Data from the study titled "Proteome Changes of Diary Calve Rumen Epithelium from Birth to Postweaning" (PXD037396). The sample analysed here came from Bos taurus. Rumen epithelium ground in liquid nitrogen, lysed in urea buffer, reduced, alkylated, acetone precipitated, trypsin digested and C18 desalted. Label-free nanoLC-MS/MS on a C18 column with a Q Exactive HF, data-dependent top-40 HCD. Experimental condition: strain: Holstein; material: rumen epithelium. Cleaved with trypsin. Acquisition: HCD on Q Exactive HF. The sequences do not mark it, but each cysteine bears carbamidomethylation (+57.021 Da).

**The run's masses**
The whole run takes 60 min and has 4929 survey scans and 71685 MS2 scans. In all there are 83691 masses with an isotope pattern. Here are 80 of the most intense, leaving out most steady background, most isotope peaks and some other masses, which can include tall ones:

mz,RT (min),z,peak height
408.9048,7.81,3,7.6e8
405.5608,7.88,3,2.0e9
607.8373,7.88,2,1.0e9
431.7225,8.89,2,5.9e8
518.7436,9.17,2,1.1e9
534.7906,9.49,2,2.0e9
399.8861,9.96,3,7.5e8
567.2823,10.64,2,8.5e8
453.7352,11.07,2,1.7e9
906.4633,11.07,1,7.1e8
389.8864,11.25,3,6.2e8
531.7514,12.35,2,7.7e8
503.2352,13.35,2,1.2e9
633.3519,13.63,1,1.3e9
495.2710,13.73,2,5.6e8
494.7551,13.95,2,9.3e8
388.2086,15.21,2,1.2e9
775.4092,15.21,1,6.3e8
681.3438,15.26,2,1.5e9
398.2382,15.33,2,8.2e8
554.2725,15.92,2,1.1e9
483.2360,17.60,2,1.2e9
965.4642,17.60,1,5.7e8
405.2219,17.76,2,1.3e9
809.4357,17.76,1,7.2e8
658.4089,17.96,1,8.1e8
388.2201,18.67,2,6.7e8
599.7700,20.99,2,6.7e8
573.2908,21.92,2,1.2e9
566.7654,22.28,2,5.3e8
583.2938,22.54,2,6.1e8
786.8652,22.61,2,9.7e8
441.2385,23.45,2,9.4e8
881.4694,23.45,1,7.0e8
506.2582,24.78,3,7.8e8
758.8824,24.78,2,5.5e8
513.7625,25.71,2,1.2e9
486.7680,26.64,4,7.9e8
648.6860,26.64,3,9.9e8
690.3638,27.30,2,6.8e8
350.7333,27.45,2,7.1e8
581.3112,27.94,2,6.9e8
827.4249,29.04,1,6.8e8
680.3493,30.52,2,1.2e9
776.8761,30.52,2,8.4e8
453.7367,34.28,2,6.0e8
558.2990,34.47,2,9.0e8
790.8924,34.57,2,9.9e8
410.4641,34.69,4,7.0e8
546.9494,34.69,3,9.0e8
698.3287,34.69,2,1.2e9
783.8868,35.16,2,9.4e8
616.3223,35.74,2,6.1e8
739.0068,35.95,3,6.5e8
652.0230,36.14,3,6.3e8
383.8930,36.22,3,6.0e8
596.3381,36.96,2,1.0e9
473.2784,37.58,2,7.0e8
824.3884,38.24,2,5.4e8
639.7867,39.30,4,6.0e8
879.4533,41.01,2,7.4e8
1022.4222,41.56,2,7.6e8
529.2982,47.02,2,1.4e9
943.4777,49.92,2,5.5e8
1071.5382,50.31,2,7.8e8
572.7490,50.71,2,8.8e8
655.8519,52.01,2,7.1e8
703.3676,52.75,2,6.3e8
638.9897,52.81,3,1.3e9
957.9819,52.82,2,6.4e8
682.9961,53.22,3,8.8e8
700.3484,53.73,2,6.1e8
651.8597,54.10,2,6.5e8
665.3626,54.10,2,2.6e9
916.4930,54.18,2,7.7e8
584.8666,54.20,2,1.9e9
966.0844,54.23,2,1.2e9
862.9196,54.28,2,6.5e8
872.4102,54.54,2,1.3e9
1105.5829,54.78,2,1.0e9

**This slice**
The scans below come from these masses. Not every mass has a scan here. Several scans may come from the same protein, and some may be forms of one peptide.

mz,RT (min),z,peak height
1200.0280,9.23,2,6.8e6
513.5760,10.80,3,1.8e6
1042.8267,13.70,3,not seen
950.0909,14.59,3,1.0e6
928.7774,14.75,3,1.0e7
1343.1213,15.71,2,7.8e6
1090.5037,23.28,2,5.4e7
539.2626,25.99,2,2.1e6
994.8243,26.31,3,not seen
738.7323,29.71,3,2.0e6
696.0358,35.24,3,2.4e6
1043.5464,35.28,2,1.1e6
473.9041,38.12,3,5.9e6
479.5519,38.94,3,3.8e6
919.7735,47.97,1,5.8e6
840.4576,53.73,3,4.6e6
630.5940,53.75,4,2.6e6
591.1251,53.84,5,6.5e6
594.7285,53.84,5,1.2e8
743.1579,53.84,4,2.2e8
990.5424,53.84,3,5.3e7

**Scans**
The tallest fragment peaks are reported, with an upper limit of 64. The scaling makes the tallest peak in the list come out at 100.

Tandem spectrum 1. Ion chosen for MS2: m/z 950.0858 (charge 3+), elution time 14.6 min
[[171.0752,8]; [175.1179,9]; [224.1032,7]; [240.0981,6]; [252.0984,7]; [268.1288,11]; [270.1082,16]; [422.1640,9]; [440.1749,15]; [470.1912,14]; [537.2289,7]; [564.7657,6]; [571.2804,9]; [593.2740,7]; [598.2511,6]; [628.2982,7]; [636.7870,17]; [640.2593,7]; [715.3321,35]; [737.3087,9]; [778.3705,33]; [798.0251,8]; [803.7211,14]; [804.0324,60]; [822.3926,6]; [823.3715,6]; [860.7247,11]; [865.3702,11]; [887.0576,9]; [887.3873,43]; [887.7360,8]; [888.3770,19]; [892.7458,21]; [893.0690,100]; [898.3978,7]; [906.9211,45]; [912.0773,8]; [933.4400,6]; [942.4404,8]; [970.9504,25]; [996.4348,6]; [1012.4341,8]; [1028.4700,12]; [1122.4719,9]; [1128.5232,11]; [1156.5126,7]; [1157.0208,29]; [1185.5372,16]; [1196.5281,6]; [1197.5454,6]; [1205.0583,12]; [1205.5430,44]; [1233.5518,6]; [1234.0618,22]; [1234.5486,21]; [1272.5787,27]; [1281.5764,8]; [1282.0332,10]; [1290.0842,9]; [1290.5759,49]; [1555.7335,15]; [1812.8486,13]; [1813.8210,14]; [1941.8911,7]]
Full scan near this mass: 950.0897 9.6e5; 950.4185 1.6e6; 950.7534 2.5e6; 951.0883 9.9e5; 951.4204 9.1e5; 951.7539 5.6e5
Hits:
1. DGPP[Oxidation]GPP[Oxidation]GSNGAP[Oxidation]GSP[Oxidation]GISGP[Oxidation]KGDSGPP[Oxidation]GER	70%
From: Collagen alpha-1(III) chain (COL3A1, P04258), if the peptide is right
Ions assigned:
* 906.9211 = y19++
* 887.3873 = y9
* 715.3321 = y7
* 778.3705 = y16++
* 1272.5787 = y13
* 970.9504 = y21++
* 892.7458 = y29+++
* 636.7870 = y13++
* 1185.5372 = y12
* 270.1082 = b3
* 1555.7335 = y16
* 440.1749 = b5
* 1812.8486 = y19
* 1205.0583 = y26++
* 268.1288 = int(GPP[Oxidation])
* 1128.5232 = y11
* 571.2804 = y5
* 1290.0842 = y28++
* 175.1179 = y1
* 422.1640 = b5-H2O
* 1281.5764 = y28-NH3++
* 171.0752 = int(P[Oxidation]G)
* 942.4404 = y20++
* 1156.5126 = y25++
* 628.2982 = y6
* 593.2740 = y12++
* 898.3978 = y19-NH3++
* 537.2289 = b6
* 252.0984 = b3-H2O
* 1233.5518 = y27++
* 933.4400 = y20-H2O++
* 564.7657 = y11++
* 1196.5281 = y26-NH3++

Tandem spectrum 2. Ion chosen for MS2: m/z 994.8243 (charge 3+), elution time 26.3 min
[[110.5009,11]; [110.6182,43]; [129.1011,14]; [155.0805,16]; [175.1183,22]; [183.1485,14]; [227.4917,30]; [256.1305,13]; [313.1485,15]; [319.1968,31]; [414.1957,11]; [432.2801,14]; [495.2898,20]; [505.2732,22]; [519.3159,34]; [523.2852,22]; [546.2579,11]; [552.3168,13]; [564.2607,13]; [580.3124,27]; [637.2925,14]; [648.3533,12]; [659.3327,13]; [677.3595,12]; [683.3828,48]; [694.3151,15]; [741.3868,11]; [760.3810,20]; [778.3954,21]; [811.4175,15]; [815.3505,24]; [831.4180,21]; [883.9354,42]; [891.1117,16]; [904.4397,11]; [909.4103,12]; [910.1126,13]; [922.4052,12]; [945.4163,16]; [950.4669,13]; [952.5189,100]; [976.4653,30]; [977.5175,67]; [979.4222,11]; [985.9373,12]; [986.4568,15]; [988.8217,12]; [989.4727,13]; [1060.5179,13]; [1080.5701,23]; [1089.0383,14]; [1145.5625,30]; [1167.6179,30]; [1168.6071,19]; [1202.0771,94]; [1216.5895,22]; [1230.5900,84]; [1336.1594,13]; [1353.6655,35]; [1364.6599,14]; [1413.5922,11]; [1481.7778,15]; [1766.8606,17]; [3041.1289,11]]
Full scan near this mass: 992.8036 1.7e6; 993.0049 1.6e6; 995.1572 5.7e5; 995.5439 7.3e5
Hits:
1. GPTGPIGP[Oxidation]P[Oxidation]GPAGQP[Oxidation]GDKGESGAP[Oxidation]GVP[Oxidation]GIAGPR	70%
From: Collagen alpha-1(III) chain (COL3A1, P04258), if the peptide is right
Ions assigned:
* 952.5189 = y10
* 1202.0771 = y26++
* 1230.5900 = y27++
* 683.3828 = y7
* 883.9354 = y19++
* 1353.6655 = y15
* 1145.5625 = y25++
* 976.4653 = y21++
* 1167.6179 = y13
* 580.3124 = b7
* 1080.5701 = y12
* 523.2852 = b6
* 505.2732 = b6-H2O
* 1216.5895 = b14
* 175.1183 = y1
* 495.2898 = a6
* 1766.8606 = y19
* 155.0805 = b2
* 313.1485 = b4
* 1481.7778 = y16
* 1089.0383 = y24++
* 1060.5179 = y23++
* 256.1305 = b3
* 988.8217 = precursor-H2O+++
* 741.3868 = y16++
* 414.1957 = int(P[Oxidation]GDK)

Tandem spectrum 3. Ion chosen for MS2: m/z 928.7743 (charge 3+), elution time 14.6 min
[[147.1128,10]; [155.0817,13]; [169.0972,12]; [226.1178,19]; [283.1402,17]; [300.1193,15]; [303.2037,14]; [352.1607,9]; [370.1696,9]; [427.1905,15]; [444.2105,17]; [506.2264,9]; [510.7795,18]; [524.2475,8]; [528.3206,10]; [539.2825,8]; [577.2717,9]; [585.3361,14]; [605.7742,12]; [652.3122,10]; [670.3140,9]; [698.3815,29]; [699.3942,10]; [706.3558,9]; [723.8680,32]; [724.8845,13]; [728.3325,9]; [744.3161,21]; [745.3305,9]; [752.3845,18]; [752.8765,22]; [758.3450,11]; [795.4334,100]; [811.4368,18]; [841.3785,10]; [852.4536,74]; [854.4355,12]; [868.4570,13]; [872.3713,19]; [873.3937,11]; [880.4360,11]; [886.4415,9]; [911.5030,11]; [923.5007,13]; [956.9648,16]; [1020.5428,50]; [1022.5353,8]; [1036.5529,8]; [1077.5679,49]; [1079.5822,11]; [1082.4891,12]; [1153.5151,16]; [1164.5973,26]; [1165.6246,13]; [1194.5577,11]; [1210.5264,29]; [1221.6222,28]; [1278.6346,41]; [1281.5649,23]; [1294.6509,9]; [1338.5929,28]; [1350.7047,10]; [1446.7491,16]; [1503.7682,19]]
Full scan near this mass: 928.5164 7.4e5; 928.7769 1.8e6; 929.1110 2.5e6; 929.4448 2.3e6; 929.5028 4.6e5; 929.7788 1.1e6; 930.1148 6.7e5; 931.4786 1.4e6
Hits: not identified

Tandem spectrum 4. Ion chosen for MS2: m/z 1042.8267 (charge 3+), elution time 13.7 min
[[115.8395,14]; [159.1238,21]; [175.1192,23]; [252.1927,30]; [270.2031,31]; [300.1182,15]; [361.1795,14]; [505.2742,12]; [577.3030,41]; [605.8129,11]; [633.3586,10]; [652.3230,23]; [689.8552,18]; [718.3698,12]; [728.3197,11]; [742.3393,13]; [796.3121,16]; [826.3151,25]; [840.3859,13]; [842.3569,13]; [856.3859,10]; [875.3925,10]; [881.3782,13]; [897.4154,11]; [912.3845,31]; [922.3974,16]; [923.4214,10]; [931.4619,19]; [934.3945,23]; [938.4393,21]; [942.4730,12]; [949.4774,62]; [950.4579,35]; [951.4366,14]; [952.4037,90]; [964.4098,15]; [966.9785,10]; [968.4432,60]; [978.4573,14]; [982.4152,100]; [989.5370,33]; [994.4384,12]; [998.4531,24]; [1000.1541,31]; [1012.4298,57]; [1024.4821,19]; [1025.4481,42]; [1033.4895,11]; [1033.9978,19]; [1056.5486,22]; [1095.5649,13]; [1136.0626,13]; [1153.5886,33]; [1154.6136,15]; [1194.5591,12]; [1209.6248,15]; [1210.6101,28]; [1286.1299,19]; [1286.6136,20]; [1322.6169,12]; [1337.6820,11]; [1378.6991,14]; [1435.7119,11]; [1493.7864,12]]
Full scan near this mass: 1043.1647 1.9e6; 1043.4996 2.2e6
Hits:
1. GAP[Oxidation]GEKGEGGPP[Oxidation]GAAGPAGGSGPAGPP[Oxidation]GP[Oxidation]QGVKGER	35%
From: Collagen alpha-1(III) chain (COL3A1, P04258), if the peptide is right
Ions assigned:
* 577.3030 = y11++
* 1153.5886 = y11
* 1000.1541 = y34+++
* 1210.6101 = y12
* 175.1192 = y1
* 1056.5486 = y10
* 931.4619 = y21++
* 1286.1299 = y30++
* 689.8552 = y14++
* 300.1182 = int(P[Oxidation]GE)
* 1378.6991 = y14
* 978.4573 = b25-H2O++
* 361.1795 = y3
* 1136.0626 = y26++
* 742.3393 = b8
* 1194.5591 = b14
* 718.3698 = y15++
* 1322.6169 = b16
* 1435.7119 = y15
* 605.8129 = y12++
* 923.4214 = b23++
* 966.9785 = y22++
* 856.3859 = b10

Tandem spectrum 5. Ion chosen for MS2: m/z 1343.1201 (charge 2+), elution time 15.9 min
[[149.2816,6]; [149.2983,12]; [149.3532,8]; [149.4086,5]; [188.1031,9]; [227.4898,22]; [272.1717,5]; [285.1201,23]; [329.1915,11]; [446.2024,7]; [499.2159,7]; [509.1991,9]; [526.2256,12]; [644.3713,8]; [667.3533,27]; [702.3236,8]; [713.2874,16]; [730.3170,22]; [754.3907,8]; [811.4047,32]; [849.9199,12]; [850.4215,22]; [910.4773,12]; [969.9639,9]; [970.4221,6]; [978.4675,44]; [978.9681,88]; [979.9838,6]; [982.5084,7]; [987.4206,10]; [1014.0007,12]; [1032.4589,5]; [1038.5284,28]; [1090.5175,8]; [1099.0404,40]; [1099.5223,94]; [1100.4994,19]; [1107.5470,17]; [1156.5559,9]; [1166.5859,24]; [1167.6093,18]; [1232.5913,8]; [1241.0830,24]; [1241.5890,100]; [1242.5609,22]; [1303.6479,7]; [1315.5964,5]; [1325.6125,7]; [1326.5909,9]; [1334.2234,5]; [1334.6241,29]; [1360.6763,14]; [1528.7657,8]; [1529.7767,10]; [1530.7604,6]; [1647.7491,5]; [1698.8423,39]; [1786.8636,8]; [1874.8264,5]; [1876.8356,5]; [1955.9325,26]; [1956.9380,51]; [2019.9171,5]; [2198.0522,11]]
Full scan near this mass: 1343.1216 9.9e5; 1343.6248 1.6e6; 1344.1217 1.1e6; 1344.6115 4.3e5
Hits:
1. GFP[Oxidation]GNP[Oxidation]GAP[Oxidation]GSP[Oxidation]GPAGHQGAVGSP[Oxidation]GPAGPR	65%
From: Collagen alpha-1(III) chain (COL3A1, P04258), if the peptide is right
Ions assigned:
* 978.9681 = y22++ iso1
* 1956.9380 = y22 iso1
* 978.4675 = y22++
* 1099.0404 = y25++
* 1698.8423 = y19
* 811.4047 = y9
* 1334.6241 = precursor-NH3++
* 1038.5284 = y12
* 667.3533 = y7
* 1955.9325 = y22
* 1241.0830 = y28++
* 1166.5859 = y13
* 285.1201 = int(P[Oxidation]GN)
* 730.3170 = b8
* 850.4215 = y19++ iso1
* 713.2874 = b8-NH3
* 1360.6763 = y15
* 1014.0007 = y23++
* 849.9199 = y19++
* 526.2256 = int(P[Oxidation]GNP[Oxidation]GA)
* 910.4773 = y10
* 329.1915 = y3
* 987.4206 = b11
* 1529.7767 = y17 iso1
* 969.9639 = y22-NH3++
* 1090.5175 = y25-NH3++
* 754.3907 = y8
* 1528.7657 = y17
* 702.3236 = a8
* 1303.6479 = y14
* 499.2159 = int(P[Oxidation]GAP[Oxidation]GS)
* 272.1717 = y2
* 1874.8264 = b21

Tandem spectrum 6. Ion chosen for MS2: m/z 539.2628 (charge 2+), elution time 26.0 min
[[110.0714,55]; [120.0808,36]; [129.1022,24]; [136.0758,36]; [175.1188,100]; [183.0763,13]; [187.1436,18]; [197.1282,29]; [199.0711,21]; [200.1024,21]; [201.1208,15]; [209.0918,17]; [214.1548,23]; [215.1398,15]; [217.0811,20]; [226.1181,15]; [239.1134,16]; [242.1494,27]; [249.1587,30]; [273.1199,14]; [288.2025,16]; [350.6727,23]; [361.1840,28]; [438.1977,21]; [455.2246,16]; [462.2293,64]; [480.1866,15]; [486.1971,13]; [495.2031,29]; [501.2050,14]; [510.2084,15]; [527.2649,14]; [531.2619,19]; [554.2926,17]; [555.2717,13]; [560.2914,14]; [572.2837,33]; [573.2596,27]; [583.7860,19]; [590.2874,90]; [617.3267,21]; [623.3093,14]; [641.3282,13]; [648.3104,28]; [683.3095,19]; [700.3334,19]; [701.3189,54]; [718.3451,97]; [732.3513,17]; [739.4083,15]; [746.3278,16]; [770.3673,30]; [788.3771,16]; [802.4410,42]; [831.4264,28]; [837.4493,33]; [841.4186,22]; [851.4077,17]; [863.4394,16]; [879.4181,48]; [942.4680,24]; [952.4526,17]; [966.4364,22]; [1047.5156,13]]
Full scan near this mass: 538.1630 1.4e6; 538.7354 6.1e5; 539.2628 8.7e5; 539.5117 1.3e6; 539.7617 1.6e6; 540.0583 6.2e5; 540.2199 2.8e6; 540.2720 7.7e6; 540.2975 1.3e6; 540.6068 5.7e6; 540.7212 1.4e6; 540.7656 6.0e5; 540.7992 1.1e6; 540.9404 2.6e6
Hits: none found

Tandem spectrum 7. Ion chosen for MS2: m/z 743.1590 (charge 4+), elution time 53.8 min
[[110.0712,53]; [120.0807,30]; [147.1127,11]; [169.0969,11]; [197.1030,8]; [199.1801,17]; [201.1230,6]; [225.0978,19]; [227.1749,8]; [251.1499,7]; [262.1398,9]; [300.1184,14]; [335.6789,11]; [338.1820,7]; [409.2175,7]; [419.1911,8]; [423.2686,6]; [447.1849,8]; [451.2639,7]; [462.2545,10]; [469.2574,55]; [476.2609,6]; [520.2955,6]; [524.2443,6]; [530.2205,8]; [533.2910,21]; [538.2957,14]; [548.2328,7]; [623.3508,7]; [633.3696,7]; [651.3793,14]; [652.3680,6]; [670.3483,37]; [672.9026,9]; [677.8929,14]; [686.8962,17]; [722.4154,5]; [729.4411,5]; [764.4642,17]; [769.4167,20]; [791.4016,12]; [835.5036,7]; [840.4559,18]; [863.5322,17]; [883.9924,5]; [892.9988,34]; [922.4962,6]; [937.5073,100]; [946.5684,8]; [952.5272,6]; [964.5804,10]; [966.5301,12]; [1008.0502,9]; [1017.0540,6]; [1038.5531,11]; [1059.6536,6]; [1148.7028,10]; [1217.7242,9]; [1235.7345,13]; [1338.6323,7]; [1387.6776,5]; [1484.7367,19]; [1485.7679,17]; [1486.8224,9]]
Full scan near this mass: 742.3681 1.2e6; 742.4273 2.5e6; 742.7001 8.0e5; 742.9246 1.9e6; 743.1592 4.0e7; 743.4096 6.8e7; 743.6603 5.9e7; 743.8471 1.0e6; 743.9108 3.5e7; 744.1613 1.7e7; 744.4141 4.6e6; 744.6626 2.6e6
Hits:
1. LLSHSLLVTLASHLPSDFTPAVHASLDK	99%
From: Hemoglobin subunit alpha (HBA, P01966) (or a close relative)
Ions assigned:
* 937.5073 = y9
* 469.2574 = y9++
* 110.0712 = immonium H
* 670.3483 = y6
* 892.9988 = b17++
* 120.0807 = immonium F
* 533.2910 = y5
* 769.4167 = y7
* 225.0978 = int(SH)
* 1484.7367 = y14
* 840.4559 = y8
* 764.4642 = b7
* 199.1801 = a2
* 686.8962 = b13++
* 863.5322 = b8
* 300.1184 = int(PSD)
* 538.2957 = b5
* 651.3793 = b6
* 677.8929 = b13-H2O++
* 1235.7345 = b12
* 966.5301 = b18++
* 1038.5531 = y10
* 335.6789 = y6++
* 169.0969 = int(PA)
* 147.1127 = y1
* 964.5804 = b9
* 1148.7028 = b11
* 462.2545 = y4
* 1008.0502 = b19-H2O++
* 1217.7242 = b12-H2O
* 262.1398 = y2
* 197.1030 = int(SH-CO)
* 946.5684 = b9-H2O
* 227.1749 = b2
* 447.1849 = int(PSDF)
* 338.1820 = int(LSH)
* 451.2639 = b4
* 548.2328 = int(PSDFT)
* 251.1499 = int(HL)
* 409.2175 = int(LASH)
* 633.3696 = b6-H2O
* 1059.6536 = b10-H2O
* 476.2609 = int(PAVHA)
* 201.1230 = int(LS)
* 1017.0540 = b19++
* 423.2686 = b8-H2O++
* 1387.6776 = y13
* 883.9924 = b17-H2O++

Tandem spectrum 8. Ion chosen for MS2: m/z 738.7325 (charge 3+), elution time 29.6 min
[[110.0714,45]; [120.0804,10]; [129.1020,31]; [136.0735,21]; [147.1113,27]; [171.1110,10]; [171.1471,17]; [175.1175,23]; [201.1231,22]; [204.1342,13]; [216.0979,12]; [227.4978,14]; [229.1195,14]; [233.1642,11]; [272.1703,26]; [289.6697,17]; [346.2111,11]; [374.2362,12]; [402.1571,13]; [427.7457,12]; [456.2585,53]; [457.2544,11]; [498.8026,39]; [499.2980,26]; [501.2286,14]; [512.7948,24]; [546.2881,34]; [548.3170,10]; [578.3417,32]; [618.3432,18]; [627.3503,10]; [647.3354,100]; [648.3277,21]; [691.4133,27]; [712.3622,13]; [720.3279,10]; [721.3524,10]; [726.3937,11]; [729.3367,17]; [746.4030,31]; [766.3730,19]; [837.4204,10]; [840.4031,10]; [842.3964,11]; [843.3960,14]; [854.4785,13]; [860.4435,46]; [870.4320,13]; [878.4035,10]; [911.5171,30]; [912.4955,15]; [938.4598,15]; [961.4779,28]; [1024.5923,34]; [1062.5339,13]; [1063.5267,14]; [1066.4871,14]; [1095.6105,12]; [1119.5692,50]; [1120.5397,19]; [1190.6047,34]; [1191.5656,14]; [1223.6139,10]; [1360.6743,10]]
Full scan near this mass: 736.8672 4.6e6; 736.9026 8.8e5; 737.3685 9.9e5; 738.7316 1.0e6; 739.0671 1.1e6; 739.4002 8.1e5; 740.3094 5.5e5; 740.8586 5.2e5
Hits:
1. KAGIAHLYGIAGTTNVTGDQVK	99%
From: Fructose-1,6-bisphosphatase 1 (FBP1, Q3SZB7)
Ions assigned:
* 647.3354 = y6
* 456.2585 = b9++
* 1119.5692 = y11
* 860.4435 = y8
* 110.0714 = immonium H
* 1024.5923 = b10
* 546.2881 = y5
* 1190.6047 = y12
* 578.3417 = b6
* 129.1020 = y1-H2O
* 746.4030 = y7
* 911.5171 = b9
* 961.4779 = y9
* 147.1113 = y1
* 691.4133 = b7
* 512.7948 = b10++
* 201.1231 = int(VT)
* 136.0735 = immonium Y
* 618.3432 = b13-H2O++
* 289.6697 = b6++
* 854.4785 = b8
* 402.1571 = int(TGDQ)
* 1062.5339 = y10
* 427.7457 = b8++
* 216.0979 = int(TN)
* 374.2362 = y3
* 1095.6105 = b11
* 726.3937 = b15-NH3++
* 346.2111 = b7++
* 548.3170 = b11++
* 120.0804 = b3-H2O++
* 171.1110 = int(GI)
* 627.3503 = b13++

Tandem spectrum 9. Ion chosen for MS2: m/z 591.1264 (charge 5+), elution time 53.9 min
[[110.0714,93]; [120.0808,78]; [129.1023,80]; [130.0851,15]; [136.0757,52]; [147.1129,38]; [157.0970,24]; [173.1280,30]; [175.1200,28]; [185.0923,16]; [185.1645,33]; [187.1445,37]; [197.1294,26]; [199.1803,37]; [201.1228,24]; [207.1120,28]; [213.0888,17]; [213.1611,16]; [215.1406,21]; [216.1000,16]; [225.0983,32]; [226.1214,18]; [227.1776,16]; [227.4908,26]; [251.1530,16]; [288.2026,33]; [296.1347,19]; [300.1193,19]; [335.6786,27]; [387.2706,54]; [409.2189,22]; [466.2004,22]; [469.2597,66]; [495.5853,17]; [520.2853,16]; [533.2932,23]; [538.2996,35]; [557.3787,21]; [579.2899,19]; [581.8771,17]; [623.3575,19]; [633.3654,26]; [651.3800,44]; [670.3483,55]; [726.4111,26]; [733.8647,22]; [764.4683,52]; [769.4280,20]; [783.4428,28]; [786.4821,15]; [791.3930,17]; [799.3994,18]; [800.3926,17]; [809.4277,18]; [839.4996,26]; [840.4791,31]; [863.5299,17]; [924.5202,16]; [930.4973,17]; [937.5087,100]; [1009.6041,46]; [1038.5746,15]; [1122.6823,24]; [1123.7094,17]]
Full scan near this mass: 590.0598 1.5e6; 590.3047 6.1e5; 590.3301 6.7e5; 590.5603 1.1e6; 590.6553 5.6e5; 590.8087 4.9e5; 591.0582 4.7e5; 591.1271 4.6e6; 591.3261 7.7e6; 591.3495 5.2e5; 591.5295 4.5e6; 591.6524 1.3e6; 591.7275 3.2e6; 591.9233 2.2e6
Hits: unknown

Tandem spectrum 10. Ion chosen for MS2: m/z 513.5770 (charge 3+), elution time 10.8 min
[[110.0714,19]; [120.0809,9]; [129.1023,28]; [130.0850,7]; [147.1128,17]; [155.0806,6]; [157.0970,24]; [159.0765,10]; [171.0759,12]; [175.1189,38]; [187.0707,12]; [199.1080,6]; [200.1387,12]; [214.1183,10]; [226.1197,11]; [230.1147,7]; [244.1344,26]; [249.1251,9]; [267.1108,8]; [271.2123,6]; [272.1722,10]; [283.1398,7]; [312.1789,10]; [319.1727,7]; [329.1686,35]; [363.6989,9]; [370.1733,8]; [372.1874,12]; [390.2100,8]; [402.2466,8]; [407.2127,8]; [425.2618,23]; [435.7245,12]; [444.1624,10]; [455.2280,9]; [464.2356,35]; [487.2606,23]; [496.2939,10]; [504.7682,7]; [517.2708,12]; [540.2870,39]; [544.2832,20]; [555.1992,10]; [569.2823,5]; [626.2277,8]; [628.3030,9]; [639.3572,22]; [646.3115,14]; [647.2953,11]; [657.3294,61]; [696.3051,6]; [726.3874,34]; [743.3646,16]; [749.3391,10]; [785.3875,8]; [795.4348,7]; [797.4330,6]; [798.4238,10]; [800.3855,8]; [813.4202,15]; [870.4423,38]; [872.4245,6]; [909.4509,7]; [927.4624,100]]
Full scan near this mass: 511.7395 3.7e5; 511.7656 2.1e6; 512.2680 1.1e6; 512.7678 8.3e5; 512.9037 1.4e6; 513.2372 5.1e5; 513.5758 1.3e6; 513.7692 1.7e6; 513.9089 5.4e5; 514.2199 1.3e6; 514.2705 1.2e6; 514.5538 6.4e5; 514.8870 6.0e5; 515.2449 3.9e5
Hits:
1. GETGPAGPSGAP[Oxidation]GPAGSR	90%
From: Collagen alpha-1(III) chain (COL3A1, P04258)
Ions assigned:
* 657.3294 = y7
* 175.1189 = y1
* 329.1686 = y7++
* 244.1344 = y5++
* 487.2606 = y5
* 544.2832 = y6
* 187.0707 = b2
* 226.1197 = int(GPA)
* 159.0765 = a2
* 785.3875 = y9
* 390.2100 = y4
* 319.1727 = y3
* 283.1398 = int(GPAG)
* 872.4245 = y10

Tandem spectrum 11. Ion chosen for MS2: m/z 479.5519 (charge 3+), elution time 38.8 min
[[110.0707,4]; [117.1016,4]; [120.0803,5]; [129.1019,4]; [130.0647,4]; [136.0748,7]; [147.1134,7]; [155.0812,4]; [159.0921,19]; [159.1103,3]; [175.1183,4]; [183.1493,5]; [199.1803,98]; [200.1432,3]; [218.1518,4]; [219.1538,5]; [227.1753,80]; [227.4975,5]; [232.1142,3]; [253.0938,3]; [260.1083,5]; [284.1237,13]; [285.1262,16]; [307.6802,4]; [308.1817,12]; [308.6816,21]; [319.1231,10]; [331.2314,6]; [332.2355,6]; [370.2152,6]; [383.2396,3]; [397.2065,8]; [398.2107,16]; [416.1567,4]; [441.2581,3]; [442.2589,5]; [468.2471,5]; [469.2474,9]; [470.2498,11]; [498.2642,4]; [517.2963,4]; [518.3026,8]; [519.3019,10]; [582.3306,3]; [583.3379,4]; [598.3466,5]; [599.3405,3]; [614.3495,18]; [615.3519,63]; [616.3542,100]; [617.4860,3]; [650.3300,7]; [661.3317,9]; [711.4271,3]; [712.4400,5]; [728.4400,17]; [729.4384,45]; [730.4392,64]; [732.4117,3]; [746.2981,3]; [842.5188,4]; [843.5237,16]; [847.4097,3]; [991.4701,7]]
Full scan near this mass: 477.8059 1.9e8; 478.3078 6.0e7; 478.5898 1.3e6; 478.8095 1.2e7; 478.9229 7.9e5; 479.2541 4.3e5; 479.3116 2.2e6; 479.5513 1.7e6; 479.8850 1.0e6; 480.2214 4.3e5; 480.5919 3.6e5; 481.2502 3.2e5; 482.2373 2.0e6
Hits:
1. VCWGSWYDHVK	90%
From: Sulfotransferase (SULT1C2, Q58CV8)
Ions assigned:
* 159.0921 = immonium W
* 661.3317 = y5
* 147.1134 = y1
* 991.4701 = y8
* 136.0748 = immonium Y
* 260.1083 = b2
* 110.0707 = immonium H
* 129.1019 = y1-H2O
* 498.2642 = y4
* 847.4097 = y6
* 383.2396 = y3
* 232.1142 = a2

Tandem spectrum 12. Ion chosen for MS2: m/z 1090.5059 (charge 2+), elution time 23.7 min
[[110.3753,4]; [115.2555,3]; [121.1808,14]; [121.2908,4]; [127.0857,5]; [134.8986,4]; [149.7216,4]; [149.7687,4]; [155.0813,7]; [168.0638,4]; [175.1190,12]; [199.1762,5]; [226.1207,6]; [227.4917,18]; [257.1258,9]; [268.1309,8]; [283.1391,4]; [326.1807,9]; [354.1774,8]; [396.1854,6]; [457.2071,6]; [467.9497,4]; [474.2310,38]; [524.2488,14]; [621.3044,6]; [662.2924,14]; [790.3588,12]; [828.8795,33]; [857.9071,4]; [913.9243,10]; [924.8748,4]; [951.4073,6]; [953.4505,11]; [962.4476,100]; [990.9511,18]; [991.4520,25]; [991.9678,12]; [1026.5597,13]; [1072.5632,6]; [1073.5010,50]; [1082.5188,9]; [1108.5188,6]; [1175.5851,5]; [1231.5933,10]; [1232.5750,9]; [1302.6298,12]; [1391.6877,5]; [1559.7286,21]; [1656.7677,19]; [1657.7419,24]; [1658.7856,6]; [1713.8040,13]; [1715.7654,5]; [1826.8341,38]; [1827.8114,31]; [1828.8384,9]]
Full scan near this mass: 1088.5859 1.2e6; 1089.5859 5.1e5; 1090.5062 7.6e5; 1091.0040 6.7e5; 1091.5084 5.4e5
Hits:
1. GAAGPP[Oxidation]GPP[Oxidation]GSAGTP[Oxidation]GLQGMP[Oxidation]GER	75%
From: Collagen alpha-1(III) chain (COL3A1, P04258), if the peptide is right
Ions assigned:
* 962.4476 = y20++
* 1073.5010 = y10
* 474.2310 = y4
* 1826.8341 = y19
* 828.8795 = y17++
* 991.4520 = y21++ iso1
* 1559.7286 = y16
* 1656.7677 = y17
* 990.9511 = y21++
* 524.2488 = b7
* 662.2924 = y6
* 1713.8040 = y18
* 790.3588 = y7
* 1302.6298 = y13
* 175.1190 = y1
* 953.4505 = y20-H2O++
* 1231.5933 = y12
* 913.9243 = y19++
* 326.1807 = a5
* 257.1258 = b4
* 268.1309 = int(GPP[Oxidation])
* 354.1774 = b5
* 155.0813 = int(GP)
* 457.2071 = y4-NH3
* 226.1207 = int(AGP)
* 621.3044 = b8
* 127.0857 = int(GP-CO)

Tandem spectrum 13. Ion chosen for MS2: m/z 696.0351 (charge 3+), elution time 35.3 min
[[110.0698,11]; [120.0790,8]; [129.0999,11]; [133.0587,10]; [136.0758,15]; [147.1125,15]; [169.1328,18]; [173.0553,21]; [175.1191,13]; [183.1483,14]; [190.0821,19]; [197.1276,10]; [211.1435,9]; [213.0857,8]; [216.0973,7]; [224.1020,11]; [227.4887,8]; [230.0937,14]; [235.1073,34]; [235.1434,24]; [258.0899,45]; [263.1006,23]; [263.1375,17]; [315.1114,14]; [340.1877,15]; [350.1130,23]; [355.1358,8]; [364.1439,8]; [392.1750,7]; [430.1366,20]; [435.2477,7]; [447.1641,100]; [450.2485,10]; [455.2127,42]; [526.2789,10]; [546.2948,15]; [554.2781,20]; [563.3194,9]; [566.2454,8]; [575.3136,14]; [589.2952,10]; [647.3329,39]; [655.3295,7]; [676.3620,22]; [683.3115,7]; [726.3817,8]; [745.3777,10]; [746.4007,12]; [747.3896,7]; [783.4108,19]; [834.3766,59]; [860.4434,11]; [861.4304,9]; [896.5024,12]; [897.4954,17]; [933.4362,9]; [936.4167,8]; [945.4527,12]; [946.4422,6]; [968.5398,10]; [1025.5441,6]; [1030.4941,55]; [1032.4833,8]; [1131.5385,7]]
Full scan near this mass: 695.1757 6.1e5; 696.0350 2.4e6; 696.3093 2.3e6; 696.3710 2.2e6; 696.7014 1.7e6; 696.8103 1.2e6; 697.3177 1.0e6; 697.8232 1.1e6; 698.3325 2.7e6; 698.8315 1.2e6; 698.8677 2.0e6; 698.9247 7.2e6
Relative to scan 8, this peptide measures about 128.09 Da lighter. The peaks in common include scan 8's y1, y5, y6, y7 and y8. Moved by the same mass: that scan's b6 to 450.2485 (b5 here), b7 to 563.3194 (b6 here), b8 to 726.3817 (b7 here), b9 to 783.4108 (b8 here), b10 to 896.5024 (b9 here).
Hits:
1. AGIAHLYGIAGTTNVTGDQVK	99%
From: Fructose-1,6-bisphosphatase 1 (FBP1, Q3SZB7)
Ions assigned:
* 647.3329 = y6
* 783.4108 = b8
* 546.2948 = y5
* 136.0758 = immonium Y
* 147.1125 = y1
* 896.5024 = b9
* 746.4007 = y7
* 860.4434 = y8
* 129.0999 = y1-H2O
* 110.0698 = immonium H
* 450.2485 = b5
* 563.3194 = b6
* 726.3817 = b7

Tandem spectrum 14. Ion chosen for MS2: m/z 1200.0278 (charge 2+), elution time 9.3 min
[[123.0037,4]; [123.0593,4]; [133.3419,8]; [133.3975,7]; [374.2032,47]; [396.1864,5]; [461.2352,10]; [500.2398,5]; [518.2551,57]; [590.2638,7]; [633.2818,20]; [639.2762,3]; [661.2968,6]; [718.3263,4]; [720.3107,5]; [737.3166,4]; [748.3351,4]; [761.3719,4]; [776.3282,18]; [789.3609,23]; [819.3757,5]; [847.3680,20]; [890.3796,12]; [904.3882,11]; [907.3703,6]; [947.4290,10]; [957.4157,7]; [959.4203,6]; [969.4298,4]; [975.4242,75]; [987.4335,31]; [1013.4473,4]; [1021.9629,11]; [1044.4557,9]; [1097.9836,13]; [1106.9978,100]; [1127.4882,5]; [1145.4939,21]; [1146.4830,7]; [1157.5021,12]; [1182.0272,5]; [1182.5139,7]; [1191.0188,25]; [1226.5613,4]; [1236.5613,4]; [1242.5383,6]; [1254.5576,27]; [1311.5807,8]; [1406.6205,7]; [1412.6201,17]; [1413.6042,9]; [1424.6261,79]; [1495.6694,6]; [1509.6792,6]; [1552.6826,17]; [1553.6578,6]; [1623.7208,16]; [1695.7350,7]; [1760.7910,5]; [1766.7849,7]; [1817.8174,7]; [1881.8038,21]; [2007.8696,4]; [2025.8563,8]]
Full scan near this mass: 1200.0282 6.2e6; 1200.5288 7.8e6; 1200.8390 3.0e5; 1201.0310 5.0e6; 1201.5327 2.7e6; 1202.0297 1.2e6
Hits:
1. GEP[Oxidation]GPQGHAGAP[Oxidation]GPP[Oxidation]GPP[Oxidation]GSDGSP[Oxidation]GGK	70%
From: Collagen alpha-1(III) chain (COL3A1, P04258), if the peptide is right
Ions assigned:
* 1106.9978 = y25++
* 1424.6261 = y16
* 975.4242 = b11
* 518.2551 = y6
* 374.2032 = y4
* 987.4335 = y11
* 1254.5576 = y14
* 1191.0188 = precursor-H2O++
* 1145.4939 = b13
* 1881.8038 = b21
* 847.3680 = b9
* 633.2818 = y7
* 776.3282 = b8
* 1552.6826 = y18
* 1412.6201 = b16
* 1623.7208 = y19
* 1097.9836 = y25-H2O++
* 1157.5021 = y13
* 890.3796 = y10
* 1021.9629 = y23++
* 904.3882 = b10
* 947.4290 = a11
* 461.2352 = y5
* 1044.4557 = y12
* 2025.8563 = b23
* 1311.5807 = y15
* 590.2638 = int(P[Oxidation]GPQGH)
* 1766.7849 = b20
* 1406.6205 = y16-H2O
* 1817.8174 = y21
* 957.4157 = b11-H2O
* 1242.5383 = b14
* 1495.6694 = y17
* 1509.6792 = b17
* 720.3107 = y8
* 1127.4882 = b13-H2O
* 500.2398 = y6-H2O
* 1760.7910 = y20
* 396.1864 = int(P[Oxidation]GPQ)
* 819.3757 = a9
* 748.3351 = y17++
* 969.4298 = y11-H2O
* 2007.8696 = b23-H2O
* 1236.5613 = y14-H2O
* 639.2762 = b7

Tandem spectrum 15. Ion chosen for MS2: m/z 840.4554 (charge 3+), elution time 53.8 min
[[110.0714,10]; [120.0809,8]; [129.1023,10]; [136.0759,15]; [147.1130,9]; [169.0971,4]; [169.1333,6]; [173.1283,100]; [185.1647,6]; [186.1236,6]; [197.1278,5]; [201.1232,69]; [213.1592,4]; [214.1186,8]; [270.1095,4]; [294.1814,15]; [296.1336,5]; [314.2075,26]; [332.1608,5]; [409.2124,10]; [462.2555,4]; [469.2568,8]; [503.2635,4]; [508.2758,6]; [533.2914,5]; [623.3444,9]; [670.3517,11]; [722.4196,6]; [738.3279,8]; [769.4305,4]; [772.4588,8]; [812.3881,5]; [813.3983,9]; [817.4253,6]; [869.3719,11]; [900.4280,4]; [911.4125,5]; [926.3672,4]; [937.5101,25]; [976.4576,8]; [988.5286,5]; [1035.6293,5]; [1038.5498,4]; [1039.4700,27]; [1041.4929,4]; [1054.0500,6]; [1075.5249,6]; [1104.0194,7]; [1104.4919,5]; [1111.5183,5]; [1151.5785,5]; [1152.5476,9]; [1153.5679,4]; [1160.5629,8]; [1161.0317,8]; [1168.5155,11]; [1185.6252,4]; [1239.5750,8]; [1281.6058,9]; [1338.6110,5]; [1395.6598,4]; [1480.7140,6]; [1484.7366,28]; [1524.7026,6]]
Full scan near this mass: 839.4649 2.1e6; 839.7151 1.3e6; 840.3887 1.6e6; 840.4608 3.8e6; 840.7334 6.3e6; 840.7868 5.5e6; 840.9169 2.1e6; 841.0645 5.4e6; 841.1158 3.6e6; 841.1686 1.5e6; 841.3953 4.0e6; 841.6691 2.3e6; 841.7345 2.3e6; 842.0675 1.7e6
Relative to scan 7, the neutral mass is about 450.26 Da lighter. Recurring here: scan 7's y1, y4, y5, y6, y9, y9++, y10 and y14. Shifted by that mass: scan 7's b6 to 201.1232 (b2 here), b7 to 314.2075 (b3 here).
Hits:
1. SLLVTLASHLPSDFTPAVHASLDK	99%
From: Hemoglobin subunit alpha (HBA, P01966) (or a close relative)
Ions assigned:
* 173.1283 = a2
* 201.1232 = b2
* 1484.7366 = y14
* 314.2075 = b3
* 937.5101 = y9
* 670.3517 = y6
* 110.0714 = immonium H
* 129.1023 = y1-H2O
* 147.1130 = y1
* 120.0809 = immonium F
* 469.2568 = y9++
* 1054.0500 = y20++
* 185.1647 = int(LV-CO)
* 296.1336 = int(ASH)
* 533.2914 = y5
* 1185.6252 = y11
* 169.0971 = int(PA)
* 462.2555 = y4
* 213.1592 = int(LV)
* 1038.5498 = y10

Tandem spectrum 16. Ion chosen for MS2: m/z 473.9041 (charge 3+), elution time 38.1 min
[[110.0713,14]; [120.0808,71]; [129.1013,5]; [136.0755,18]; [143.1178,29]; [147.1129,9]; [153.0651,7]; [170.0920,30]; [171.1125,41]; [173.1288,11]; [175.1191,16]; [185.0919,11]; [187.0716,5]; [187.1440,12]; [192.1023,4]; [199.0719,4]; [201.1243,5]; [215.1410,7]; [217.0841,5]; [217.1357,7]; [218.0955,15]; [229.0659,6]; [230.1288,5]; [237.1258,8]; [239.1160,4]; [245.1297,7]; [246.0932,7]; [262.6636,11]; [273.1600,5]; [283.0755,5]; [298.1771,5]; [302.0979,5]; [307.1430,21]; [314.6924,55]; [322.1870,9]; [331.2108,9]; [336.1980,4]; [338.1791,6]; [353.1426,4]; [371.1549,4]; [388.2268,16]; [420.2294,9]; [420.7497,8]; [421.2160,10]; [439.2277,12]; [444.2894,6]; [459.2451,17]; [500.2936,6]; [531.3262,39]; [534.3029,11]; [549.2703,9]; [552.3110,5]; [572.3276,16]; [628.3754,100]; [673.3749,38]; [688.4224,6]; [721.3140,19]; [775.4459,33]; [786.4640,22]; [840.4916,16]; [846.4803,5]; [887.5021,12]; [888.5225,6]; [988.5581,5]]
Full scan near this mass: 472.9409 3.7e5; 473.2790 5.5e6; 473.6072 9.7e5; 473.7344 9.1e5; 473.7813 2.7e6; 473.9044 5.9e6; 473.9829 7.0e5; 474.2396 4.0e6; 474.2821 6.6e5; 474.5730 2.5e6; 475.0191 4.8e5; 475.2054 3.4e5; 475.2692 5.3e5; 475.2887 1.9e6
Hits:
1. NMADTTLTLHFR	99%
From: Sulfotransferase (SULT1C2, Q58CV8)
Ions assigned:
* 120.0808 = immonium F
* 673.3749 = y5
* 786.4640 = y6
* 459.2451 = y3
* 572.3276 = y4
* 175.1191 = y1
* 218.0955 = a2
* 110.0713 = immonium H
* 887.5021 = y7
* 322.1870 = y2
* 246.0932 = b2
* 229.0659 = b2-NH3
* 988.5581 = y8
* 230.1288 = y3++

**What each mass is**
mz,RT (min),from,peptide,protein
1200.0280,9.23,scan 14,GEP[Oxidation]GPQGHAGAP[Oxidation]GPP[Oxidation]GPP[Oxidation]GSDGSP[Oxidation]GGK (uncertain),"COL3A1, if the peptide is right"
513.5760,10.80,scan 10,GETGPAGPSGAP[Oxidation]GPAGSR,COL3A1
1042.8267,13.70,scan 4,GAP[Oxidation]GEKGEGGPP[Oxidation]GAAGPAGGSGPAGPP[Oxidation]GP[Oxidation]QGVKGER (only a guess),"COL3A1, if the peptide is right"
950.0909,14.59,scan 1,DGPP[Oxidation]GPP[Oxidation]GSNGAP[Oxidation]GSP[Oxidation]GISGP[Oxidation]KGDSGPP[Oxidation]GER (uncertain),"COL3A1, if the peptide is right"
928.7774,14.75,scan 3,not assigned,-
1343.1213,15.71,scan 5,GFP[Oxidation]GNP[Oxidation]GAP[Oxidation]GSP[Oxidation]GPAGHQGAVGSP[Oxidation]GPAGPR (uncertain),"COL3A1, if the peptide is right"
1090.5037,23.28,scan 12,GAAGPP[Oxidation]GPP[Oxidation]GSAGTP[Oxidation]GLQGMP[Oxidation]GER (uncertain),"COL3A1, if the peptide is right"
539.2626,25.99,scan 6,not assigned,-
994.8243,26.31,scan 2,GPTGPIGP[Oxidation]P[Oxidation]GPAGQP[Oxidation]GDKGESGAP[Oxidation]GVP[Oxidation]GIAGPR (uncertain),"COL3A1, if the peptide is right"
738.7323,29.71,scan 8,KAGIAHLYGIAGTTNVTGDQVK,FBP1
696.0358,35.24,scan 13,AGIAHLYGIAGTTNVTGDQVK,FBP1
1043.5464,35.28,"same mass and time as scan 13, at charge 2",AGIAHLYGIAGTTNVTGDQVK,FBP1
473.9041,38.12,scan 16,NMADTTLTLHFR,SULT1C2
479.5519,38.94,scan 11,VCWGSWYDHVK,SULT1C2
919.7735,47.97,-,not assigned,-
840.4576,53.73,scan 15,SLLVTLASHLPSDFTPAVHASLDK,HBA (or a close relative)
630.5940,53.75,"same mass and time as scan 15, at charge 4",SLLVTLASHLPSDFTPAVHASLDK,HBA (or a close relative)
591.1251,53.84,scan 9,not assigned,-
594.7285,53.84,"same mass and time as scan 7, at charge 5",LLSHSLLVTLASHLPSDFTPAVHASLDK,HBA (or a close relative)
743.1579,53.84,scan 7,LLSHSLLVTLASHLPSDFTPAVHASLDK,HBA (or a close relative)
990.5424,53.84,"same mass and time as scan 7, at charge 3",LLSHSLLVTLASHLPSDFTPAVHASLDK,HBA (or a close relative)

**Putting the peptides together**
- Scans 7 and 15: 2 peptides of Hemoglobin subunit alpha (HBA, P01966). These scans cover residues 101-128 of its 142 residues.
- Scans 8 and 13: 2 peptides of Fructose-1,6-bisphosphatase 1 (FBP1, Q3SZB7). These scans cover residues 51-72 of its 338 residues.
- Scans 11 and 16: 2 peptides of Sulfotransferase (SULT1C2, Q58CV8). These scans cover residues 169-179 and 285-296 of its 298 residues.